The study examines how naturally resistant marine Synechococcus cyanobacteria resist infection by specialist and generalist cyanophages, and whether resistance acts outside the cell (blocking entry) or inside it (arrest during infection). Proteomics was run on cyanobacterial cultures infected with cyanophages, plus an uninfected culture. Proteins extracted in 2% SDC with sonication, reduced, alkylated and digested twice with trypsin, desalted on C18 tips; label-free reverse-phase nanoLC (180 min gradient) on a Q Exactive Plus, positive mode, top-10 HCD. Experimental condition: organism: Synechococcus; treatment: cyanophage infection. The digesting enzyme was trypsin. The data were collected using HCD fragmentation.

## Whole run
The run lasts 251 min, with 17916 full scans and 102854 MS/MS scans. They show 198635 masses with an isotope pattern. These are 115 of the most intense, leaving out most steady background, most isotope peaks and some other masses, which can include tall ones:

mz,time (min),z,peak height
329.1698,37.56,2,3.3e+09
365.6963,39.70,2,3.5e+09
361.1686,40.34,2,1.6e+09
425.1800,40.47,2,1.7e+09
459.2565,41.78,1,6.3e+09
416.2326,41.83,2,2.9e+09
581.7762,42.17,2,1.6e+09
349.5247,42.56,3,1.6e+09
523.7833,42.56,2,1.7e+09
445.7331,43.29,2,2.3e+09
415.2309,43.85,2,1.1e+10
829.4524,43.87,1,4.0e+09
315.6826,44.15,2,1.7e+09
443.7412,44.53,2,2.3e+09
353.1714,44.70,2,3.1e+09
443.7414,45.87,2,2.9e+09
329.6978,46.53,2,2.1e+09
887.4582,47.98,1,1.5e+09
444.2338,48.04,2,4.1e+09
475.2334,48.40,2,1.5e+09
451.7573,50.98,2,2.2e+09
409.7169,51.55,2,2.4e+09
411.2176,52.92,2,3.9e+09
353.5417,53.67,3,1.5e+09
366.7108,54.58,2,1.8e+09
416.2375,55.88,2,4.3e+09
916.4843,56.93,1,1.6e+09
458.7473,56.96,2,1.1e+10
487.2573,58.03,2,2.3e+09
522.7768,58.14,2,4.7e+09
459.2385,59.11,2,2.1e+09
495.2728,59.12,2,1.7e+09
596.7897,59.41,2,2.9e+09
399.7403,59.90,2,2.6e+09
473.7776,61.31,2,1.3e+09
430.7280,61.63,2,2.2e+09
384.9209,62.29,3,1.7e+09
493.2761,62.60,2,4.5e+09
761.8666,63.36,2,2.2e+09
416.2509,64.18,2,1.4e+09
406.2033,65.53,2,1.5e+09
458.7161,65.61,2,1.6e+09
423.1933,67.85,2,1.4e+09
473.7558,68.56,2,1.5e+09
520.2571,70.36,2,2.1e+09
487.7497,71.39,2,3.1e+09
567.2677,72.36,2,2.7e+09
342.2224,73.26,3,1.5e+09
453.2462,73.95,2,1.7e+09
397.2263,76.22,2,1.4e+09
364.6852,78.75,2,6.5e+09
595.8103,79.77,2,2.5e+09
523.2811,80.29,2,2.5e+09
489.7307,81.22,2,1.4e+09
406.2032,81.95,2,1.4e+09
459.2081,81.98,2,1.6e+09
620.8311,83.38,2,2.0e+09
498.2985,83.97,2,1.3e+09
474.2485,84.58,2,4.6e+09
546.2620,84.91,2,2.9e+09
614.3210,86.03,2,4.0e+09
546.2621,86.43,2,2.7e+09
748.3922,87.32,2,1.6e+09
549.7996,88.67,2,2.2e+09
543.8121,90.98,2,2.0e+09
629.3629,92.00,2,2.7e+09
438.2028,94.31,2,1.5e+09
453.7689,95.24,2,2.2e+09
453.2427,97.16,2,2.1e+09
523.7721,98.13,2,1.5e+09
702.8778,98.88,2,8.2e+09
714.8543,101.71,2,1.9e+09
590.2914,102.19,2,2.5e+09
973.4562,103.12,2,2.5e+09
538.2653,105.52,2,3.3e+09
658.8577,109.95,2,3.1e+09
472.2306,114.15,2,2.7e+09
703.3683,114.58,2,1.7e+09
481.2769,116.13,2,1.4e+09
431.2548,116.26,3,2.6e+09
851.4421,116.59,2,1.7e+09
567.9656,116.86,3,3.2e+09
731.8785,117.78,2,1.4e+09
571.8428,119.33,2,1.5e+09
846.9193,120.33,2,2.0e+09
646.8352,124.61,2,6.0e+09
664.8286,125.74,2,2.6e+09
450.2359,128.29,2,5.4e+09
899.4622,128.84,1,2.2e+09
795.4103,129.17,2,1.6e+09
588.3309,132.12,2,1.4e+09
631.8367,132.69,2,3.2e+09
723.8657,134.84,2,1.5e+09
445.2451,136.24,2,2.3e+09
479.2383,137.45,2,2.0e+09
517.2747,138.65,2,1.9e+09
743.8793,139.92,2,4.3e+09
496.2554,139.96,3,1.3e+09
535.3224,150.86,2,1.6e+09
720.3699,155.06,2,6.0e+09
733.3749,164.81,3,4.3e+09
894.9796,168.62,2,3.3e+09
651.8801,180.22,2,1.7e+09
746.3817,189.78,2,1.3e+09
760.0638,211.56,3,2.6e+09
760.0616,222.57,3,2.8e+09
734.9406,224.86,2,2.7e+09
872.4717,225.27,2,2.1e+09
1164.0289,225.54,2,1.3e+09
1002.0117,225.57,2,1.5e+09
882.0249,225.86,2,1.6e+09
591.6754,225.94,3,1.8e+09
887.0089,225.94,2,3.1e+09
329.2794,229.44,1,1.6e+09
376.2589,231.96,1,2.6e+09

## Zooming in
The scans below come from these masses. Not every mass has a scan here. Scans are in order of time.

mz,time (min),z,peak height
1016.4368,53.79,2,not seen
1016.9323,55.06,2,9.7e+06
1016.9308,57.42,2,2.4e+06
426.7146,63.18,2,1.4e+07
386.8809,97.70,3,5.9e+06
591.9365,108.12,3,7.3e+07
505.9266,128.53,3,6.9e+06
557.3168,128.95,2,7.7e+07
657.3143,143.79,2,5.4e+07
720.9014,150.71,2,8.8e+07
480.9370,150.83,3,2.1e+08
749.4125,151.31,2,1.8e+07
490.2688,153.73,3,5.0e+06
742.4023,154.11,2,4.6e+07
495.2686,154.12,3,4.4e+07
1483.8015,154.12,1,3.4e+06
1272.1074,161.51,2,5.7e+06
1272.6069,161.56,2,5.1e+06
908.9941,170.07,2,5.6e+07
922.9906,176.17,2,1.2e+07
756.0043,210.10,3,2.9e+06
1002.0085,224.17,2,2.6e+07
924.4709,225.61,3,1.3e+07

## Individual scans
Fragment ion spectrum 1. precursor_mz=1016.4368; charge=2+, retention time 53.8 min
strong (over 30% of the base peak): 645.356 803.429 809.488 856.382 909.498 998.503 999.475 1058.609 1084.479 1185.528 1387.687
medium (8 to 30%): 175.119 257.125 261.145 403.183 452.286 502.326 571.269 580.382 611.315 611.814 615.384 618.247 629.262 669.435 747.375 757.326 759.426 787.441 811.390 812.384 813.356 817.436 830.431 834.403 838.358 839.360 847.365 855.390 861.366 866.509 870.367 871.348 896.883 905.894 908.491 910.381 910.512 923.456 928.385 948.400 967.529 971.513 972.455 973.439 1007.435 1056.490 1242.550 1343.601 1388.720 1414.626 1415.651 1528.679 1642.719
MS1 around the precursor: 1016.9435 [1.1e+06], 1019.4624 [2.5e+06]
Putative IDs: {"NDGRGEGAGNGVTGTANNGGAAD": "90%"}
Annotation:
int. GGAA	257.125
y7	618.247
b6	629.262
b8	757.326
b18-17^2+	813.356
y10	847.365
b20-17^2+	870.367
b21-17^2+	905.894
b10-18	910.381
b10	928.385
y11	948.400
prec-18^2+	1007.435
a12	1056.490
b12	1084.479
b13	1185.528
b14	1242.550
b15	1343.601
b16	1414.626
b17	1528.679
b18	1642.719

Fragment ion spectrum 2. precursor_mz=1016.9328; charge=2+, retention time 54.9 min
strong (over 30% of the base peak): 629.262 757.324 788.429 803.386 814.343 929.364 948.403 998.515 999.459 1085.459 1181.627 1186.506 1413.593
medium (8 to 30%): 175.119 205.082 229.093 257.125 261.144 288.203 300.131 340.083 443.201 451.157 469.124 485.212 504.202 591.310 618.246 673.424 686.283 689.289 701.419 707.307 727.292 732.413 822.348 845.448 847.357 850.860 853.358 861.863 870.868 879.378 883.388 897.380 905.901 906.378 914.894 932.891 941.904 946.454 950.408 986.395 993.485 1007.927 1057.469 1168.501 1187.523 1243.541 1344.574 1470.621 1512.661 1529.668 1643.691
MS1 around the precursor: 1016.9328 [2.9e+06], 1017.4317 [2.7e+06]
Relative to scan 1, the neutral mass is about 0.99 Da heavier. Recurring here: that scan's b6, b8, y7, y10 and y11. Shifted by that mass: scan 1's b10 to 929.364, b12 to 1085.459, b13 to 1186.506, b14 to 1243.541, b15 to 1344.574.
Putative IDs: {"NDGRGEGAGN[Deamidated]GVTGTANNGGAAD": "99%"}
Annotation:
y2	205.082
int. NN	229.093
int. GGAA	257.125
int. ANN	300.131
b4	443.201
y6	504.202
y7	618.246
b6	629.262
b7	686.283
y8	689.289
b8	757.324
b9	814.343
b18^2+	822.348
y10	847.357
b19^2+	850.860
b20-17^2+	870.868
b20^2+	879.378
b21-18^2+	905.901
b21-17^2+	906.378
b21^2+	914.894
b10	929.364
b22-17^2+	941.904
y11	948.403
b22^2+	950.408
b11	986.395
prec-18^2+	1007.927
a12	1057.469
b12	1085.459
b13-18	1168.501
b13	1186.506
b14	1243.541
b15	1344.574
b17	1529.668
b18	1643.691

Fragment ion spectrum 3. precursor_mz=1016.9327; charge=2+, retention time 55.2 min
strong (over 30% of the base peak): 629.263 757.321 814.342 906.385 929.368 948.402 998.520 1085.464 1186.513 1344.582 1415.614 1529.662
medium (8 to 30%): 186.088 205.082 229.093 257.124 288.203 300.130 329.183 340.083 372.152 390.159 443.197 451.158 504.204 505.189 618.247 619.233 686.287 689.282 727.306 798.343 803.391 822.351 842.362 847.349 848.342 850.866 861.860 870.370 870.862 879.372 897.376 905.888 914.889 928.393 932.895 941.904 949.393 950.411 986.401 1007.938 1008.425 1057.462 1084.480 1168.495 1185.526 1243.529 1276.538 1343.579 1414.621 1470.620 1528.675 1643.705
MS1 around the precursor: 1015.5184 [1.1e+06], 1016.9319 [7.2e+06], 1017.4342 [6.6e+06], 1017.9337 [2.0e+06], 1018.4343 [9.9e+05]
Same precursor as scan 2 and at about the same time. Shared peaks include that scan's b21^2+, b22^2+, y2, y6, y7, y8, y10 and y11.
Putative IDs: {"NDGRGEGAGN[Deamidated]GVTGTANNGGAAD": "98%"}
Annotation:
int. AN	186.088
y2	205.082
int. NN	229.093
int. GGAA	257.124
int. ANN	300.130
y5-18	372.152
y5	390.159
b4	443.197
y6	504.204
y7	618.247
b6	629.263
b7	686.287
y8	689.282
b8	757.321
b9	814.342
b18^2+	822.351
b19-17^2+	842.362
y10	847.349
b19^2+	850.866
b20-18^2+	870.370
b20-17^2+	870.862
b20^2+	879.372
b21-18^2+	905.888
b21-17^2+	906.385
b21^2+	914.889
b10	929.368
b22-17^2+	941.904
y11	948.402
b22^2+	950.411
b11	986.401
prec-18^2+	1007.938
prec-17^2+	1008.425
a12	1057.462
b12	1085.464
b13-18	1168.495
b13	1186.513
b14	1243.529
y15	1276.538
b15	1344.582
b16	1415.614
b17	1529.662
b18	1643.705

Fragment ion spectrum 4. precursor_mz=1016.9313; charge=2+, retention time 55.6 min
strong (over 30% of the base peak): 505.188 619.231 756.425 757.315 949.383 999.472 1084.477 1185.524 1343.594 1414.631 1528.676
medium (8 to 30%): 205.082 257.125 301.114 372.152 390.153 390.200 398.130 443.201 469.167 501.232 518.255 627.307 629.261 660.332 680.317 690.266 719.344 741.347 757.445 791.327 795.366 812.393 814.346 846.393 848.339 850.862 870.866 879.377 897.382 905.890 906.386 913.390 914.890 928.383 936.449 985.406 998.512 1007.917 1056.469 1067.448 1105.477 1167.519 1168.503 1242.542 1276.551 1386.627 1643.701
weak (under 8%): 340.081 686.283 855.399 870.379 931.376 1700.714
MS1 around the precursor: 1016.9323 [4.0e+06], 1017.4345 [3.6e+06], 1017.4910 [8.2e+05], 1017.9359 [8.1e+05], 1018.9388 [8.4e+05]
Same precursor as scan 3 and at about the same time. A modification may sit on another residue here, which would move the fragments between the two sites. Shared peaks include that scan's b8, b9, b18, b19^2+, b20^2+, b21^2+, y2 and y15.
Putative IDs: {"NDGRGEGAGNGVTGTANN[Deamidated]GGAAD": "99%"}
Annotation:
y2	205.082
int. GGAA	257.125
int. ANN[Deamidated]	301.114
y5-18	372.152
b4	443.201
y6	505.188
y7	619.231
b6	629.261
b7	686.283
y8	690.266
b8	757.315
y9	791.327
b9	814.346
y10	848.339
b19^2+	850.862
b20-18^2+	870.379
b20-17^2+	870.866
b20^2+	879.377
b21-18^2+	905.890
b21-17^2+	906.386
b21^2+	914.890
b10	928.383
y11-18	931.376
y11	949.383
b11	985.406
prec-18^2+	1007.917
b12-17	1067.448
b12	1084.477
y13	1105.477
b13-18	1167.519
b13-17	1168.503
b13	1185.524
b14	1242.542
y15	1276.551
b15	1343.594
a16	1386.627
b16	1414.631
b17	1528.676
b18	1643.701
b19	1700.714

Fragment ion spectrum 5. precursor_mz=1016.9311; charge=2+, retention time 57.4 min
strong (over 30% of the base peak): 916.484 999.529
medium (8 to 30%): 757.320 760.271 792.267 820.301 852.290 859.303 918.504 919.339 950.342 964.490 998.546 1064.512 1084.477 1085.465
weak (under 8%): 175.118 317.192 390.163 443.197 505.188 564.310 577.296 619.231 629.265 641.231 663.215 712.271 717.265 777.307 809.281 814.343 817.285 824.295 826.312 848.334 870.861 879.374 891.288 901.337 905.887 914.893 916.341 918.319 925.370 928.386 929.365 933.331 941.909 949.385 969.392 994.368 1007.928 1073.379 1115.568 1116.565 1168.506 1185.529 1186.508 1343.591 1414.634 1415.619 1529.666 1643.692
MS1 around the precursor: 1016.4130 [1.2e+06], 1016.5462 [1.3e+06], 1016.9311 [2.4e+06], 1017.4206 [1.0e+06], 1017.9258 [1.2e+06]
The same precursor as scan 4, but 2 min later. Recurring here: that scan's b16, b18, b20^2+, b21^2+, y6, y7, y10 and y11.
Putative IDs: {"NDGRGEGAGNGVTGTANN[Deamidated]GGAAD": "85%", "NDGRGEGAGNGVTGTAN[Deamidated]NGGAAD": "15%"}
Positional isomers that this scan does not fully resolve.
Annotation for the leading candidate:
y5	390.163
b4	443.197
y6	505.188
y7	619.231
b6	629.265
b8	757.320
b9	814.343
y10	848.334
b20-17^2+	870.861
b20^2+	879.374
b21-18^2+	905.887
b21^2+	914.893
b10	928.386
y11	949.385
prec-18^2+	1007.928
b12	1084.477
b13-17	1168.506
b13	1185.529
b15	1343.591
b16	1414.634
b18	1643.692

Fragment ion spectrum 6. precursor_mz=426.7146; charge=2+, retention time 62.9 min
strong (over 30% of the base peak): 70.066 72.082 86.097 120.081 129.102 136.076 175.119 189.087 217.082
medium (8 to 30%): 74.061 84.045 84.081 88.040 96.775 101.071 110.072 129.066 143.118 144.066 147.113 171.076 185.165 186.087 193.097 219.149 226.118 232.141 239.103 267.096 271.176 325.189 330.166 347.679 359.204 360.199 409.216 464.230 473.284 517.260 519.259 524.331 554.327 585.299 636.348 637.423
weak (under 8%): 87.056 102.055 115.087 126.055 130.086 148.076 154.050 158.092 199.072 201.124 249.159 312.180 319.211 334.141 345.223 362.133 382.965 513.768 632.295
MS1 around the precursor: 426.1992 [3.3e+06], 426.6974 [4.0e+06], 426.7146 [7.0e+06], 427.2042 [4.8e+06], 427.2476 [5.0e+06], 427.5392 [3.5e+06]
Putative IDs: {"ESYLQGR": "95%"}
Annotation:
E-18 immonium	84.045
L/I immonium	86.097
Q immonium	101.071
a1	102.055
Y immonium	136.076
y1-17	158.092
y1	175.119
a2	189.087
b2-18	199.072
b2	217.082
y2	232.141
y3	360.199
b3-18	362.133
y4	473.284
y5	636.348

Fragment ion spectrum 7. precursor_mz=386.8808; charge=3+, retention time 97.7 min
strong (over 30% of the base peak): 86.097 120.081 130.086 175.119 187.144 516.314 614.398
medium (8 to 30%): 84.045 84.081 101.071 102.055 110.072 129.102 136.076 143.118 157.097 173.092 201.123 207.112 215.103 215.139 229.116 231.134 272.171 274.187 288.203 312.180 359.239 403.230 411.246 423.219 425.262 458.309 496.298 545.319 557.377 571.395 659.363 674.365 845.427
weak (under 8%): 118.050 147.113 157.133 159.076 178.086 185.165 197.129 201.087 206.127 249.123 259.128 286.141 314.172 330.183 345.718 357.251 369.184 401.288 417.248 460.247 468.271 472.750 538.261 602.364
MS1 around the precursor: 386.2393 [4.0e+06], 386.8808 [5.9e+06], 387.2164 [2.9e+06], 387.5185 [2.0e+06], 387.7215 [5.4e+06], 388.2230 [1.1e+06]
Putative IDs: {"TLVGEYAIHR": "99%"}
Annotation:
E-18 immonium	84.045
L/I immonium	86.097
E immonium	102.055
H immonium	110.072
Y immonium	136.076
y1	175.119
a2	187.144
b2-18	197.129
b2	215.139
int. VGE	286.141
y2	312.180
y5^2+	330.183
y7^2+	423.219
y3	425.262
y8^2+	472.750
y4	496.298
y5	659.363
y7	845.427

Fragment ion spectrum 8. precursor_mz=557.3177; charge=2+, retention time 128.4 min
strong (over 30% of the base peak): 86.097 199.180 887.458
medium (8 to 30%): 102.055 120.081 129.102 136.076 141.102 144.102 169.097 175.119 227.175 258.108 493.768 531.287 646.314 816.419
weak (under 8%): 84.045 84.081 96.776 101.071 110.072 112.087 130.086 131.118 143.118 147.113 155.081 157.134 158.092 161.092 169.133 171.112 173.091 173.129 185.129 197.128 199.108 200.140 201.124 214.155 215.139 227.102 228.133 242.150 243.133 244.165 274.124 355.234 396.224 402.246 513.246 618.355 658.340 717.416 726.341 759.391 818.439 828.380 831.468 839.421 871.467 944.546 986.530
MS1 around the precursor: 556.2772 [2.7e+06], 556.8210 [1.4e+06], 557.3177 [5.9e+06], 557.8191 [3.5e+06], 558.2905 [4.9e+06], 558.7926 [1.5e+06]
Putative IDs: {"LIAGLDEINR": "65%", "LIAGIDEINR": "30%"}
These differ only by I and L, which have the same mass.
Annotation for the leading candidate:
E-18 immonium	84.045
L/I immonium	86.097
E immonium	102.055
R-17 immonium	112.087
int. GL-28	143.118
int. IA-28	157.134
y1-17	158.092
int. GL	171.112
y1	175.119
int. IA	185.129
a2	199.180
int. IN-28	200.140
int. EI-28	215.139
b2	227.175
int. IN	228.133
int. IAG	242.150
int. EI	243.133
b4	355.234
y3	402.246
y4	531.287
y5	646.314
y7	816.419
y8	887.458

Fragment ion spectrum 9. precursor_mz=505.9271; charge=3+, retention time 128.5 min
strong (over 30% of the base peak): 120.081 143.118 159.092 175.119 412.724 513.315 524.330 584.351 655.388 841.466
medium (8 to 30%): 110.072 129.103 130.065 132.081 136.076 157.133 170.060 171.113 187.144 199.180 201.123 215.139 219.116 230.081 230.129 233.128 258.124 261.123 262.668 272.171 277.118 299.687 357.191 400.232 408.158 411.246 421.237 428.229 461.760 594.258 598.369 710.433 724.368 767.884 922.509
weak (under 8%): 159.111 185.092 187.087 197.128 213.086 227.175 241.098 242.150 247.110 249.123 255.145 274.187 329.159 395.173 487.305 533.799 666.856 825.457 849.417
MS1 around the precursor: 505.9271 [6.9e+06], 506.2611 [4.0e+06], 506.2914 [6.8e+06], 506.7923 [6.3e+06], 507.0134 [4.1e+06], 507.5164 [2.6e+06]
Putative IDs: {"PYM[Oxidation]VSPDSVLHVR": "95%", "P[Oxidation]YMVSPDSVLHVR": "5%"}
Positional isomers that this scan does not fully resolve.
Annotation for the leading candidate:
H immonium	110.072
Y immonium	136.076
y1	175.119
a2	233.128
b2	261.123
y4^2+	262.668
y2	274.187
b3	408.158
y3	411.246
y8^2+	461.760
y4	524.330
b5	594.258
y6	710.433
y7	825.457
y8	922.509

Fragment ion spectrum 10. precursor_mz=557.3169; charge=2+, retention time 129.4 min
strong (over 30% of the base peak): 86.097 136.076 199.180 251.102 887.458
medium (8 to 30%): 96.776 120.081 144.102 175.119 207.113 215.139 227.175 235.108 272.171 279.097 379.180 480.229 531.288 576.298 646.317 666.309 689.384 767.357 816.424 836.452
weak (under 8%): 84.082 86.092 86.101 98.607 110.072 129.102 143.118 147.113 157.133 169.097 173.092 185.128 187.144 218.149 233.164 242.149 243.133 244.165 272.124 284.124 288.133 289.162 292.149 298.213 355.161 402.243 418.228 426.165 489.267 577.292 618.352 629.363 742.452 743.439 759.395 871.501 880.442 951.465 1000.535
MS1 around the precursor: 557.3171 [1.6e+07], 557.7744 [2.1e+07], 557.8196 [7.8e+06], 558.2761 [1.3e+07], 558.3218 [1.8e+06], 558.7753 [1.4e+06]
Putative IDs: {"LIAGLDEINR": "65%", "LIAGIDEINR": "30%"}
These differ only by I and L, which have the same mass.
Annotation for the leading candidate:
L/I immonium	86.097
int. IA-28	157.133
y1	175.119
int. IA	185.128
a2	199.180
int. EI-28	215.139
b2	227.175
int. IAG	242.149
int. EI	243.133
y2	289.162
b3	298.213
y3	402.243
y4	531.288
y5	646.317
y6	759.395
y7	816.424
y8	887.458
y9	1000.535

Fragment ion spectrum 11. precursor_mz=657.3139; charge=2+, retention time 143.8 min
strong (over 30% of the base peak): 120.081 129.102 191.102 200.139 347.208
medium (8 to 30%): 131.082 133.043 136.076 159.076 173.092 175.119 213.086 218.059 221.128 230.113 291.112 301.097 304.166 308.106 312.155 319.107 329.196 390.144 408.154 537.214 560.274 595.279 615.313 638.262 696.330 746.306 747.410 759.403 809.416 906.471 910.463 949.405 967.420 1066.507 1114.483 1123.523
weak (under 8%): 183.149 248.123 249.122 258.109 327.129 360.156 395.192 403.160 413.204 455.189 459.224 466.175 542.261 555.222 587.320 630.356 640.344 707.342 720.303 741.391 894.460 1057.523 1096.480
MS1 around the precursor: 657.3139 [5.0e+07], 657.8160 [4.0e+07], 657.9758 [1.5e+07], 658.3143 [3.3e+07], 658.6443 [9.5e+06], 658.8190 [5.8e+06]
Putative IDs: {"AKFPDVTFC[Carbamidomethyl]GTA": "99%"}
Annotation:
F immonium	120.081
int. GT-28	131.082
C(cam) immonium	133.043
int. GT	159.076
y2-18	173.092
y2	191.102
b2	200.139
int. PD	213.086
int. C[Carbamidomethyl]G	218.059
int. TF-28	221.128
y3-18	230.113
y3	248.123
int. TF	249.122
int. C[Carbamidomethyl]GT-18	301.097
int. FC[Carbamidomethyl]	308.106
int. PDV	312.155
int. C[Carbamidomethyl]GT	319.107
b3-18	329.196
b3	347.208
int. FPD	360.156
y4-18	390.144
y4	408.154
int. PDVT	413.204
int. FPDV	459.224
int. TFC[Carbamidomethyl]G	466.175
y5-18	537.214
b5-17	542.261
y5	555.222
int. PDVTF	560.274
y6-18	638.262
b6-18	640.344
int. PDVTFC[Carbamidomethyl]	720.303
b7-18	741.391
b7	759.403
b8	906.471
y9-18	949.405
y9	967.420
b9	1066.507
y10-18	1096.480
y10	1114.483
b10	1123.523

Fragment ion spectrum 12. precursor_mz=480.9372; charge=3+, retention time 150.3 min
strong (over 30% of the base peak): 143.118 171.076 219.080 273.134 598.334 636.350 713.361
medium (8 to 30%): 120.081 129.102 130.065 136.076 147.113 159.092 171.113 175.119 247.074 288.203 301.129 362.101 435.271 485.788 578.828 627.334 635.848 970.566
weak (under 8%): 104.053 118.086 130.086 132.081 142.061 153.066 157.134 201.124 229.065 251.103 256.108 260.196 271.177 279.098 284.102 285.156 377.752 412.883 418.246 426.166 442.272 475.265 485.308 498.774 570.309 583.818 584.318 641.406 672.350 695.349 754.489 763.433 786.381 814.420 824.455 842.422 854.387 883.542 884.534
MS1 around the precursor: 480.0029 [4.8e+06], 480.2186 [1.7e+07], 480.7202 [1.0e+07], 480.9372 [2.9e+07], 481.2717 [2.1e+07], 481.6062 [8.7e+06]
Putative IDs: {"GLNWSELRPQLK": "99%"}
Annotation:
y1-18	129.102
y1-17	130.086
a2	143.118
y1	147.113
W immonium	159.092
b2	171.113
y2	260.196
b3	285.156
y6^2+	377.752
y7^2+	442.272
prec-17^3+	475.265
y4	485.308
y8^2+	485.788
y9-17^2+	570.309
y9^2+	578.828
y10-17^2+	627.334
y10^2+	635.848
y10^2+ isotope	636.350
y5	641.406
y6	754.489
y7	883.542
y8	970.566

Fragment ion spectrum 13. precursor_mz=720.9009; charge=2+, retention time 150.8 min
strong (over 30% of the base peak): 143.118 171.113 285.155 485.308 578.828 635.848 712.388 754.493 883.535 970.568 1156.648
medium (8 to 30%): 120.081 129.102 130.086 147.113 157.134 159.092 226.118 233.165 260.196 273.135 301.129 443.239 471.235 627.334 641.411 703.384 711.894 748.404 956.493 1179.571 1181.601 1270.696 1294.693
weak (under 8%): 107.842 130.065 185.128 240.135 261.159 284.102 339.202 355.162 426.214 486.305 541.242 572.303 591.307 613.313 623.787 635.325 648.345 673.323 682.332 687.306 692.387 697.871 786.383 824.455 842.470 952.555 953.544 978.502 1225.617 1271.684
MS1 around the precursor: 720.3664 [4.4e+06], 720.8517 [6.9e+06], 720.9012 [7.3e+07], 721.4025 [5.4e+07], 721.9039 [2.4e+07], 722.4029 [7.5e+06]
The same neutral mass as scan 12, in a different charge state. Shared peaks include scan 12's y2, y4, y5, y6, y7, y8, y9^2+ and y10^2+.
Putative IDs: {"GLNWSELRPQLK": "99%"}
Annotation:
y1-18	129.102
y1-17	130.086
a2	143.118
y1	147.113
W immonium	159.092
b2	171.113
int. PQ	226.118
y2	260.196
int. NW-28	273.135
b3	285.155
int. NW	301.129
int. PQL	339.202
a4	443.239
b4	471.235
y4	485.308
b5-17	541.242
y9^2+	578.828
b10^2+	591.307
y10-17^2+	627.334
y10^2+	635.848
y5	641.411
b6	687.306
y11^2+	692.387
prec-18^2+	711.894
prec-17^2+	712.388
y6	754.493
y7	883.535
y8-18	952.555
y8-17	953.544
b8	956.493
y8	970.568
y9	1156.648
b10	1181.601
y10	1270.696
b11	1294.693

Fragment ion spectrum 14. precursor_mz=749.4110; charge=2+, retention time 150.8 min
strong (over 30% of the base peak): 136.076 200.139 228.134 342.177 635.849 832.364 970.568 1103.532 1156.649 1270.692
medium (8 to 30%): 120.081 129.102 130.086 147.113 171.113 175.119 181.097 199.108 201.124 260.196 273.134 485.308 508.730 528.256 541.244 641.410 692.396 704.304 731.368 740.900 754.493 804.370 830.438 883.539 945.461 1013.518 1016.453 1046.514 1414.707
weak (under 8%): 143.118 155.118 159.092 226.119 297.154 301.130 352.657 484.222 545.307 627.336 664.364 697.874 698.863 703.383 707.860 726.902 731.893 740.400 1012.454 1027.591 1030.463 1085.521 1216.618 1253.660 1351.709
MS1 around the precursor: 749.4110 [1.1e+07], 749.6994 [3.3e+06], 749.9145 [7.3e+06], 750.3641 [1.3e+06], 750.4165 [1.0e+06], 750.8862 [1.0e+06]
Compared with scan 12, the neutral mass is about 57.02 Da heavier. Shared peaks include scan 12's y1, y2, y4, y5, y6, y7, y8 and y10^2+. Shifted by that mass: scan 12's b2 to 228.134, b3 to 342.177.
Putative IDs: {"[Carbamidomethyl]-GLNWSELRPQLK": "85%"}
Annotation:
y1-18	129.102
y1-17	130.086
y1	147.113
W immonium	159.092
a2	200.139
int. PQ	226.119
b2	228.134
y2	260.196
int. NW-28	273.134
int. NW	301.130
b3	342.177
y4	485.308
b4	528.256
y10-17^2+	627.336
y10^2+	635.849
y5	641.410
y11^2+	692.396
prec-17^2+	740.900
y6	754.493
y7	883.539
y8	970.568
b8	1013.518
y9	1156.649
y10-17	1253.660
y10	1270.692
b11	1351.709

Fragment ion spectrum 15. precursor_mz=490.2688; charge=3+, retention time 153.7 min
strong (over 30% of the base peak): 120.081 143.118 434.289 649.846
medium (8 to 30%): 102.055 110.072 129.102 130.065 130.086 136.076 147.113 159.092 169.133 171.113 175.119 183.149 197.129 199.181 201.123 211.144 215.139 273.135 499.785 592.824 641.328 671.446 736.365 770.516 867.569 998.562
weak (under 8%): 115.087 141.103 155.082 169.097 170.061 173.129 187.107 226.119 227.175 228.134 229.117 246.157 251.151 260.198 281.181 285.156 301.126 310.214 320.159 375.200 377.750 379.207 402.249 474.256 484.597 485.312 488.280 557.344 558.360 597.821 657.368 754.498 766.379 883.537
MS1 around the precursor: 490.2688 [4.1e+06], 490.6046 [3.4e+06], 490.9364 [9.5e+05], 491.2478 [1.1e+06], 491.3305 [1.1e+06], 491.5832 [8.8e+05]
Compared with scan 12, the neutral mass is about 27.99 Da heavier. The peaks in common include scan 12's b2, b3, y1, y2, y4, y6, y6^2+ and y7. Shifted by that mass, divided by the ion's charge: that scan's y8 to 998.562, y8^2+ to 499.785, y9^2+ to 592.824, y10^2+ to 649.846.
Putative IDs: {"GLNWS[Formyl]ELRPQLK": "90%"}
Annotation:
E immonium	102.055
y1-18	129.102
y1-17	130.086
a2	143.118
y1	147.113
W immonium	159.092
b2	171.113
y2	260.198
b3	285.156
y6^2+	377.750
prec-17^3+	484.597
y4	485.312
y8^2+	499.785
y9^2+	592.824
y10-17^2+	641.328
y10^2+	649.846
y6	754.498
y7	883.537
y8	998.562

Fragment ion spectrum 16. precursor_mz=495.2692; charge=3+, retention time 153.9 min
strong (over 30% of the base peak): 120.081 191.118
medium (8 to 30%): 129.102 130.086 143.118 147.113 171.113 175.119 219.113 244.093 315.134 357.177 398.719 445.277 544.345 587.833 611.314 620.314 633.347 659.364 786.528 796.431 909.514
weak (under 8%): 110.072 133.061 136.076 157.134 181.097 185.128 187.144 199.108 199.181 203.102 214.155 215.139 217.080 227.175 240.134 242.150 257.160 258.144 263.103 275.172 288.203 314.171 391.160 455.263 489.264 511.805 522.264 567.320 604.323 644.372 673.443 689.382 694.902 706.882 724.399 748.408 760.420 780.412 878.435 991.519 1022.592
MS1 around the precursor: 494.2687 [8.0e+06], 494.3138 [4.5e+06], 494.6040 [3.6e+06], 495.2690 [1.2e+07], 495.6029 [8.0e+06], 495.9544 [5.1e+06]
Putative IDs: {"AFDQLIHDVGIQK": "99%"}
Annotation:
H immonium	110.072
F immonium	120.081
y1-18	129.102
y1-17	130.086
int. GI-28	143.118
y1	147.113
int. GI	171.113
a2	191.118
int. LI-28	199.181
int. QL-28	214.155
b2	219.113
int. LI	227.175
int. QL	242.150
int. DQ	244.093
y2-18	257.160
y2-17	258.144
int. FD	263.103
y2	275.172
int. DQL	357.177
int. FDQ	391.160
y7^2+	398.719
y4	445.277
y8^2+	455.263
prec-18^3+	489.264
y9^2+	511.805
y5	544.345
y10-17^2+	567.320
y11^2+	633.347
y12^2+	706.882
y7	796.431
y8	909.514
y9	1022.592

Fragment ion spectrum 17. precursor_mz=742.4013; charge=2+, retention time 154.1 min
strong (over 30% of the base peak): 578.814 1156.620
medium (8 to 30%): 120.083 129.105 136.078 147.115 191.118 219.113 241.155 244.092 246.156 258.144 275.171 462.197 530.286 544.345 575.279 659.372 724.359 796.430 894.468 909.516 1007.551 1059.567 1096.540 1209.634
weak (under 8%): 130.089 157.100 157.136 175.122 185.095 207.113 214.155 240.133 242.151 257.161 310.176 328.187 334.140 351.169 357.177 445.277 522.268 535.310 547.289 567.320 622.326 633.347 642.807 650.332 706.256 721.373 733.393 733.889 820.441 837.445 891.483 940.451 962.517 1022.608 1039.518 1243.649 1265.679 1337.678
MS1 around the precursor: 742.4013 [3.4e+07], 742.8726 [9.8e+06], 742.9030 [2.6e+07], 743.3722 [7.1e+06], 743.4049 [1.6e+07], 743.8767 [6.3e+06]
Same neutral mass as scan 16, at another charge and at about the same time. Shared peaks include that scan's y1, y2, y4, y5, y7, y8, y9 and y11^2+.
Putative IDs: {"AFDQLIHDVGIQK": "99%"}
Annotation:
y1-17	130.089
y1	147.115
a2	191.118
b2	219.113
y2-18	257.161
y2-17	258.144
y2	275.171
b3	334.140
int. DQL	357.177
y4	445.277
b4	462.197
y5	544.345
a5	547.289
y10-17^2+	567.320
b5	575.279
y11^2+	633.347
y6	659.372
prec-18^2+	733.393
prec-17^2+	733.889
y7	796.430
y8	909.516
b8	940.451
y9	1022.608
b9	1039.518
b10	1096.540
b11	1209.634
y11	1265.679
b12	1337.678

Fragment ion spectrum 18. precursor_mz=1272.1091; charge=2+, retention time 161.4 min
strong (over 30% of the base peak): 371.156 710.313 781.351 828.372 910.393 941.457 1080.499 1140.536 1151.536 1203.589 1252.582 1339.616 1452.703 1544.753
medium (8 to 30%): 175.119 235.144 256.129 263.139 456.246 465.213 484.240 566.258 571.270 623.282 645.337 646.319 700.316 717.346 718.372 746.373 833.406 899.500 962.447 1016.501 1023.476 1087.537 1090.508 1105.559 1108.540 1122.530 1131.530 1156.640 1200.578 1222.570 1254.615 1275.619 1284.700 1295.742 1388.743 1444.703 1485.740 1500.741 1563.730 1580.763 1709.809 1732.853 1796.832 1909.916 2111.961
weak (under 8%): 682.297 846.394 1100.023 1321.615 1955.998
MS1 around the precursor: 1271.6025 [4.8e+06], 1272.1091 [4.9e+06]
Putative IDs: {"VYPAADLSEQ[Deamidated]ISTAGKEASGTGNM[Oxidation]K with an M+1 precursor": "90%"}
Annotation:
a2	235.144
b2	263.139
y4	465.213
y5	566.258
y6	623.282
y7-64	646.319
y7	710.313
y8	781.351
y9-64	846.394
y9	910.393
y23-64^2+	1108.540
y23-18^2+	1131.530
y23^2+	1140.536
y13-64	1203.589
b12	1275.619
y21	2111.961

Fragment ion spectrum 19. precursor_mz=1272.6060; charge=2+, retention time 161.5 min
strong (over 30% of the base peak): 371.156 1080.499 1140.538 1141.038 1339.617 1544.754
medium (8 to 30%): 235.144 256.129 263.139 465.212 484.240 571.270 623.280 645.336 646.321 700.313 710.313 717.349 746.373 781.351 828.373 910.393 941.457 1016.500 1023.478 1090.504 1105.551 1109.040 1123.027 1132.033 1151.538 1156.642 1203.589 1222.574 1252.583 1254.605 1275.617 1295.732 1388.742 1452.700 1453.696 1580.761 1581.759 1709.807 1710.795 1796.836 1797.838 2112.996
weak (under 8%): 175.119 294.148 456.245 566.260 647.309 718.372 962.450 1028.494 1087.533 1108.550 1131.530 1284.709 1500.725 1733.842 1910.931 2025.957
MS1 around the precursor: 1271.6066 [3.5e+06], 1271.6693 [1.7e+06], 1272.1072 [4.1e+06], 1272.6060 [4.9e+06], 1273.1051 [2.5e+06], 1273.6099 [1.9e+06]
Putative IDs: {"VYPAADLSEQ[Deamidated]ISTAGKEASGTGNM[Oxidation]K with an M+2 precursor": "90%"}
Annotation:
a2	235.144
b2	263.139
y2	294.148
y4	465.212
y5	566.260
y6	623.280
y7	710.313
y8-64	717.349
y8	781.351
y9	910.393
y23-18^2+	1131.530
y23-17^2+	1132.033
y23^2+	1140.538
y23^2+ isotope	1141.038
y13-64	1203.589
b12	1275.617

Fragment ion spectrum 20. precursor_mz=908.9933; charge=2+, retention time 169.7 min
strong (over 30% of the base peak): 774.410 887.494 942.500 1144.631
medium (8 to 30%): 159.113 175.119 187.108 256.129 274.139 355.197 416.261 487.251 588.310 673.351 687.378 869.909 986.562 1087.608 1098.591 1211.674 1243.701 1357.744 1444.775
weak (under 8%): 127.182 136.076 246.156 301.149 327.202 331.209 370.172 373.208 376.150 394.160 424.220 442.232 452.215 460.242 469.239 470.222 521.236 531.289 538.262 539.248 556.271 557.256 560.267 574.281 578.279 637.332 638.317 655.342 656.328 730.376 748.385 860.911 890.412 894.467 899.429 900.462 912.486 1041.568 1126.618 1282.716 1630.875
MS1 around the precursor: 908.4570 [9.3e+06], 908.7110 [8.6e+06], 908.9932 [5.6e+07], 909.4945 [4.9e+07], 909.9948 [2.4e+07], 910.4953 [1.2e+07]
Putative IDs: {"SVSVSNVGSVLTVGDGIAR": "80%", "SVSVSNVGSLVTVGDGIAR": "15%"}
These differ by one swap of neighbours.
Annotation for the leading candidate:
a2	159.113
y1	175.119
b2	187.108
y2	246.156
b3-18	256.129
b3	274.139
int. VSN	301.149
b4-18	355.197
b4	373.208
y4	416.261
b5-18	442.232
b5	460.242
y5	531.289
b6-18	556.271
b6-17	557.256
b6	574.281
y6	588.310
b7-18	655.342
b7-17	656.328
b7	673.351
y7	687.378
b8	730.376
y11	1087.608
y12-18	1126.618
y12	1144.631
y13	1243.701
y14	1357.744
y15	1444.775
y17	1630.875

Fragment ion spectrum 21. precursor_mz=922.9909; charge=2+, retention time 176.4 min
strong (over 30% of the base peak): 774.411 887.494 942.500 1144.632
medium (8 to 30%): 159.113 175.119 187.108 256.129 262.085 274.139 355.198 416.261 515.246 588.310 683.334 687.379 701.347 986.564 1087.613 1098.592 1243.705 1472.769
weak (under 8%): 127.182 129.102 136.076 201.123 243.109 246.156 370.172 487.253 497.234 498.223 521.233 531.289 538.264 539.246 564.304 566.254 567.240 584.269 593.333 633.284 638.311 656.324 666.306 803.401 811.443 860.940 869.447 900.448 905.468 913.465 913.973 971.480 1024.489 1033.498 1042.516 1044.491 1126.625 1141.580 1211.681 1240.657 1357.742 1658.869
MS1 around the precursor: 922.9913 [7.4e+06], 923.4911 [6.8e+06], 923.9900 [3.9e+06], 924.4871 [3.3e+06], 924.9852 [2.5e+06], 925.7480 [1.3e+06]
Putative IDs: {"SVSVS[Formyl]NVGSVLTVGDGIAR": "85%"}
Annotation:
a2	159.113
y1	175.119
b2	187.108
int. TV	201.123
y2	246.156
b3-18	256.129
b3	274.139
b4-18	355.198
y4	416.261
y5	531.289
y12-17^2+	564.304
b6-18	584.269
y6	588.310
b7-18	683.334
y7	687.379
b7	701.347
y11	1087.613
y12-18	1126.625
b12-17	1141.580
y12	1144.632
y13	1243.705
y14	1357.742
y15	1472.769
y17	1658.869

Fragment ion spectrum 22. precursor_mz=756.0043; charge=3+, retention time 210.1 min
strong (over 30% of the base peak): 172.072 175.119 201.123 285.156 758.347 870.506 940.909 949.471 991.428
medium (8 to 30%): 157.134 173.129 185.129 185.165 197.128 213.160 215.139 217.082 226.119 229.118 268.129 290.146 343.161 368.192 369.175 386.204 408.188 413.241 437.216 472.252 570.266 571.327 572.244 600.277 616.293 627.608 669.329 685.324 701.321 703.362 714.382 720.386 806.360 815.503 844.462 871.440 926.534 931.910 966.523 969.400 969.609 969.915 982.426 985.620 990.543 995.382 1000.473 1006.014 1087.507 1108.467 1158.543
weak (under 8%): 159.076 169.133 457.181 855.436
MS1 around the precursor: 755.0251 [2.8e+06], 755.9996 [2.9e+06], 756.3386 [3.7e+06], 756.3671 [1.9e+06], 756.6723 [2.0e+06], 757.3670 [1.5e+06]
Putative IDs: {"NGITQGDC[Trioxidation]SALASEIGTYFDR": "80%"}
Annotation:
int. AL-28	157.134
int. SA	159.076
b2	172.072
y1	175.119
int. AL	185.129
int. IT-18	197.128
int. IT	215.139
int. SE	217.082
b3-17	268.129
b3	285.156
y2	290.146
b4-18	368.192
b4-17	369.175
b4	386.204
y3	437.216
y4	600.277
y5	701.321
y6	758.347
y7	871.440
y17^2+	940.909
y18-18^2+	982.426
y18^2+	991.428
b10	995.382
y8	1000.473
y9	1087.507
b11	1108.467
y10	1158.543

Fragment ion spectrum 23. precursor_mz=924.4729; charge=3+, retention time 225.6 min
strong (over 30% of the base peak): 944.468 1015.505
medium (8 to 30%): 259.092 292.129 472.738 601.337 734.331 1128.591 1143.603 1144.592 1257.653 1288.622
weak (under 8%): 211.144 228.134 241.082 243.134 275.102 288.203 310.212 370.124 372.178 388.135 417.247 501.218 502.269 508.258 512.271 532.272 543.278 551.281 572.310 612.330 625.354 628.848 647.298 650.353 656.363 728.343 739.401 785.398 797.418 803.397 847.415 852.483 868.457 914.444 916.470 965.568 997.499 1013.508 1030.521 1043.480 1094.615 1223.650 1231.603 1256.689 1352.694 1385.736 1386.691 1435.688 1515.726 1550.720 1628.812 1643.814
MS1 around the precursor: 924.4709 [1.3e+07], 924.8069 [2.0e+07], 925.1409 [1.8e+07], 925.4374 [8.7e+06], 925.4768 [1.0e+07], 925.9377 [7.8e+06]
Putative IDs: no peptide assigned

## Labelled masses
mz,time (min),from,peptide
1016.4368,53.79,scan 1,NDGRGEGAGNGVTGTANNGGAAD
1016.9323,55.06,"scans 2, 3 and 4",NDGRGEGAGN[Deamidated]GVTGTANNGGAAD
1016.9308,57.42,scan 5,NDGRGEGAGNGVTGTANN[Deamidated]GGAAD (site uncertain)
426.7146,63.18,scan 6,ESYLQGR
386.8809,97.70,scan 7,TLVGEYAIHR
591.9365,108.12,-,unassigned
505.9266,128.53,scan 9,PYM[Oxidation]VSPDSVLHVR (site uncertain)
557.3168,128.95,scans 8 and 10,LIAGLDEINR (I or L uncertain)
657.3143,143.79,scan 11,AKFPDVTFC[Carbamidomethyl]GTA
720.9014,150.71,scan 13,GLNWSELRPQLK
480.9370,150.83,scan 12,GLNWSELRPQLK
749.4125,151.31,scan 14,[Carbamidomethyl]-GLNWSELRPQLK
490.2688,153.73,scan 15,GLNWS[Formyl]ELRPQLK
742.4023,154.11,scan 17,AFDQLIHDVGIQK
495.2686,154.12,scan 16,AFDQLIHDVGIQK
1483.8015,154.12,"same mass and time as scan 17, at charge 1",AFDQLIHDVGIQK
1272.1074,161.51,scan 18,VYPAADLSEQ[Deamidated]ISTAGKEASGTGNM[Oxidation]K with an M+1 precursor
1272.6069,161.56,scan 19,VYPAADLSEQ[Deamidated]ISTAGKEASGTGNM[Oxidation]K with an M+2 precursor
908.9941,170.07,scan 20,SVSVSNVGSVLTVGDGIAR (uncertain)
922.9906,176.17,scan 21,SVSVS[Formyl]NVGSVLTVGDGIAR
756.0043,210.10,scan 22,NGITQGDC[Trioxidation]SALASEIGTYFDR (uncertain)
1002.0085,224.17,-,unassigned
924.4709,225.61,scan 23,unassigned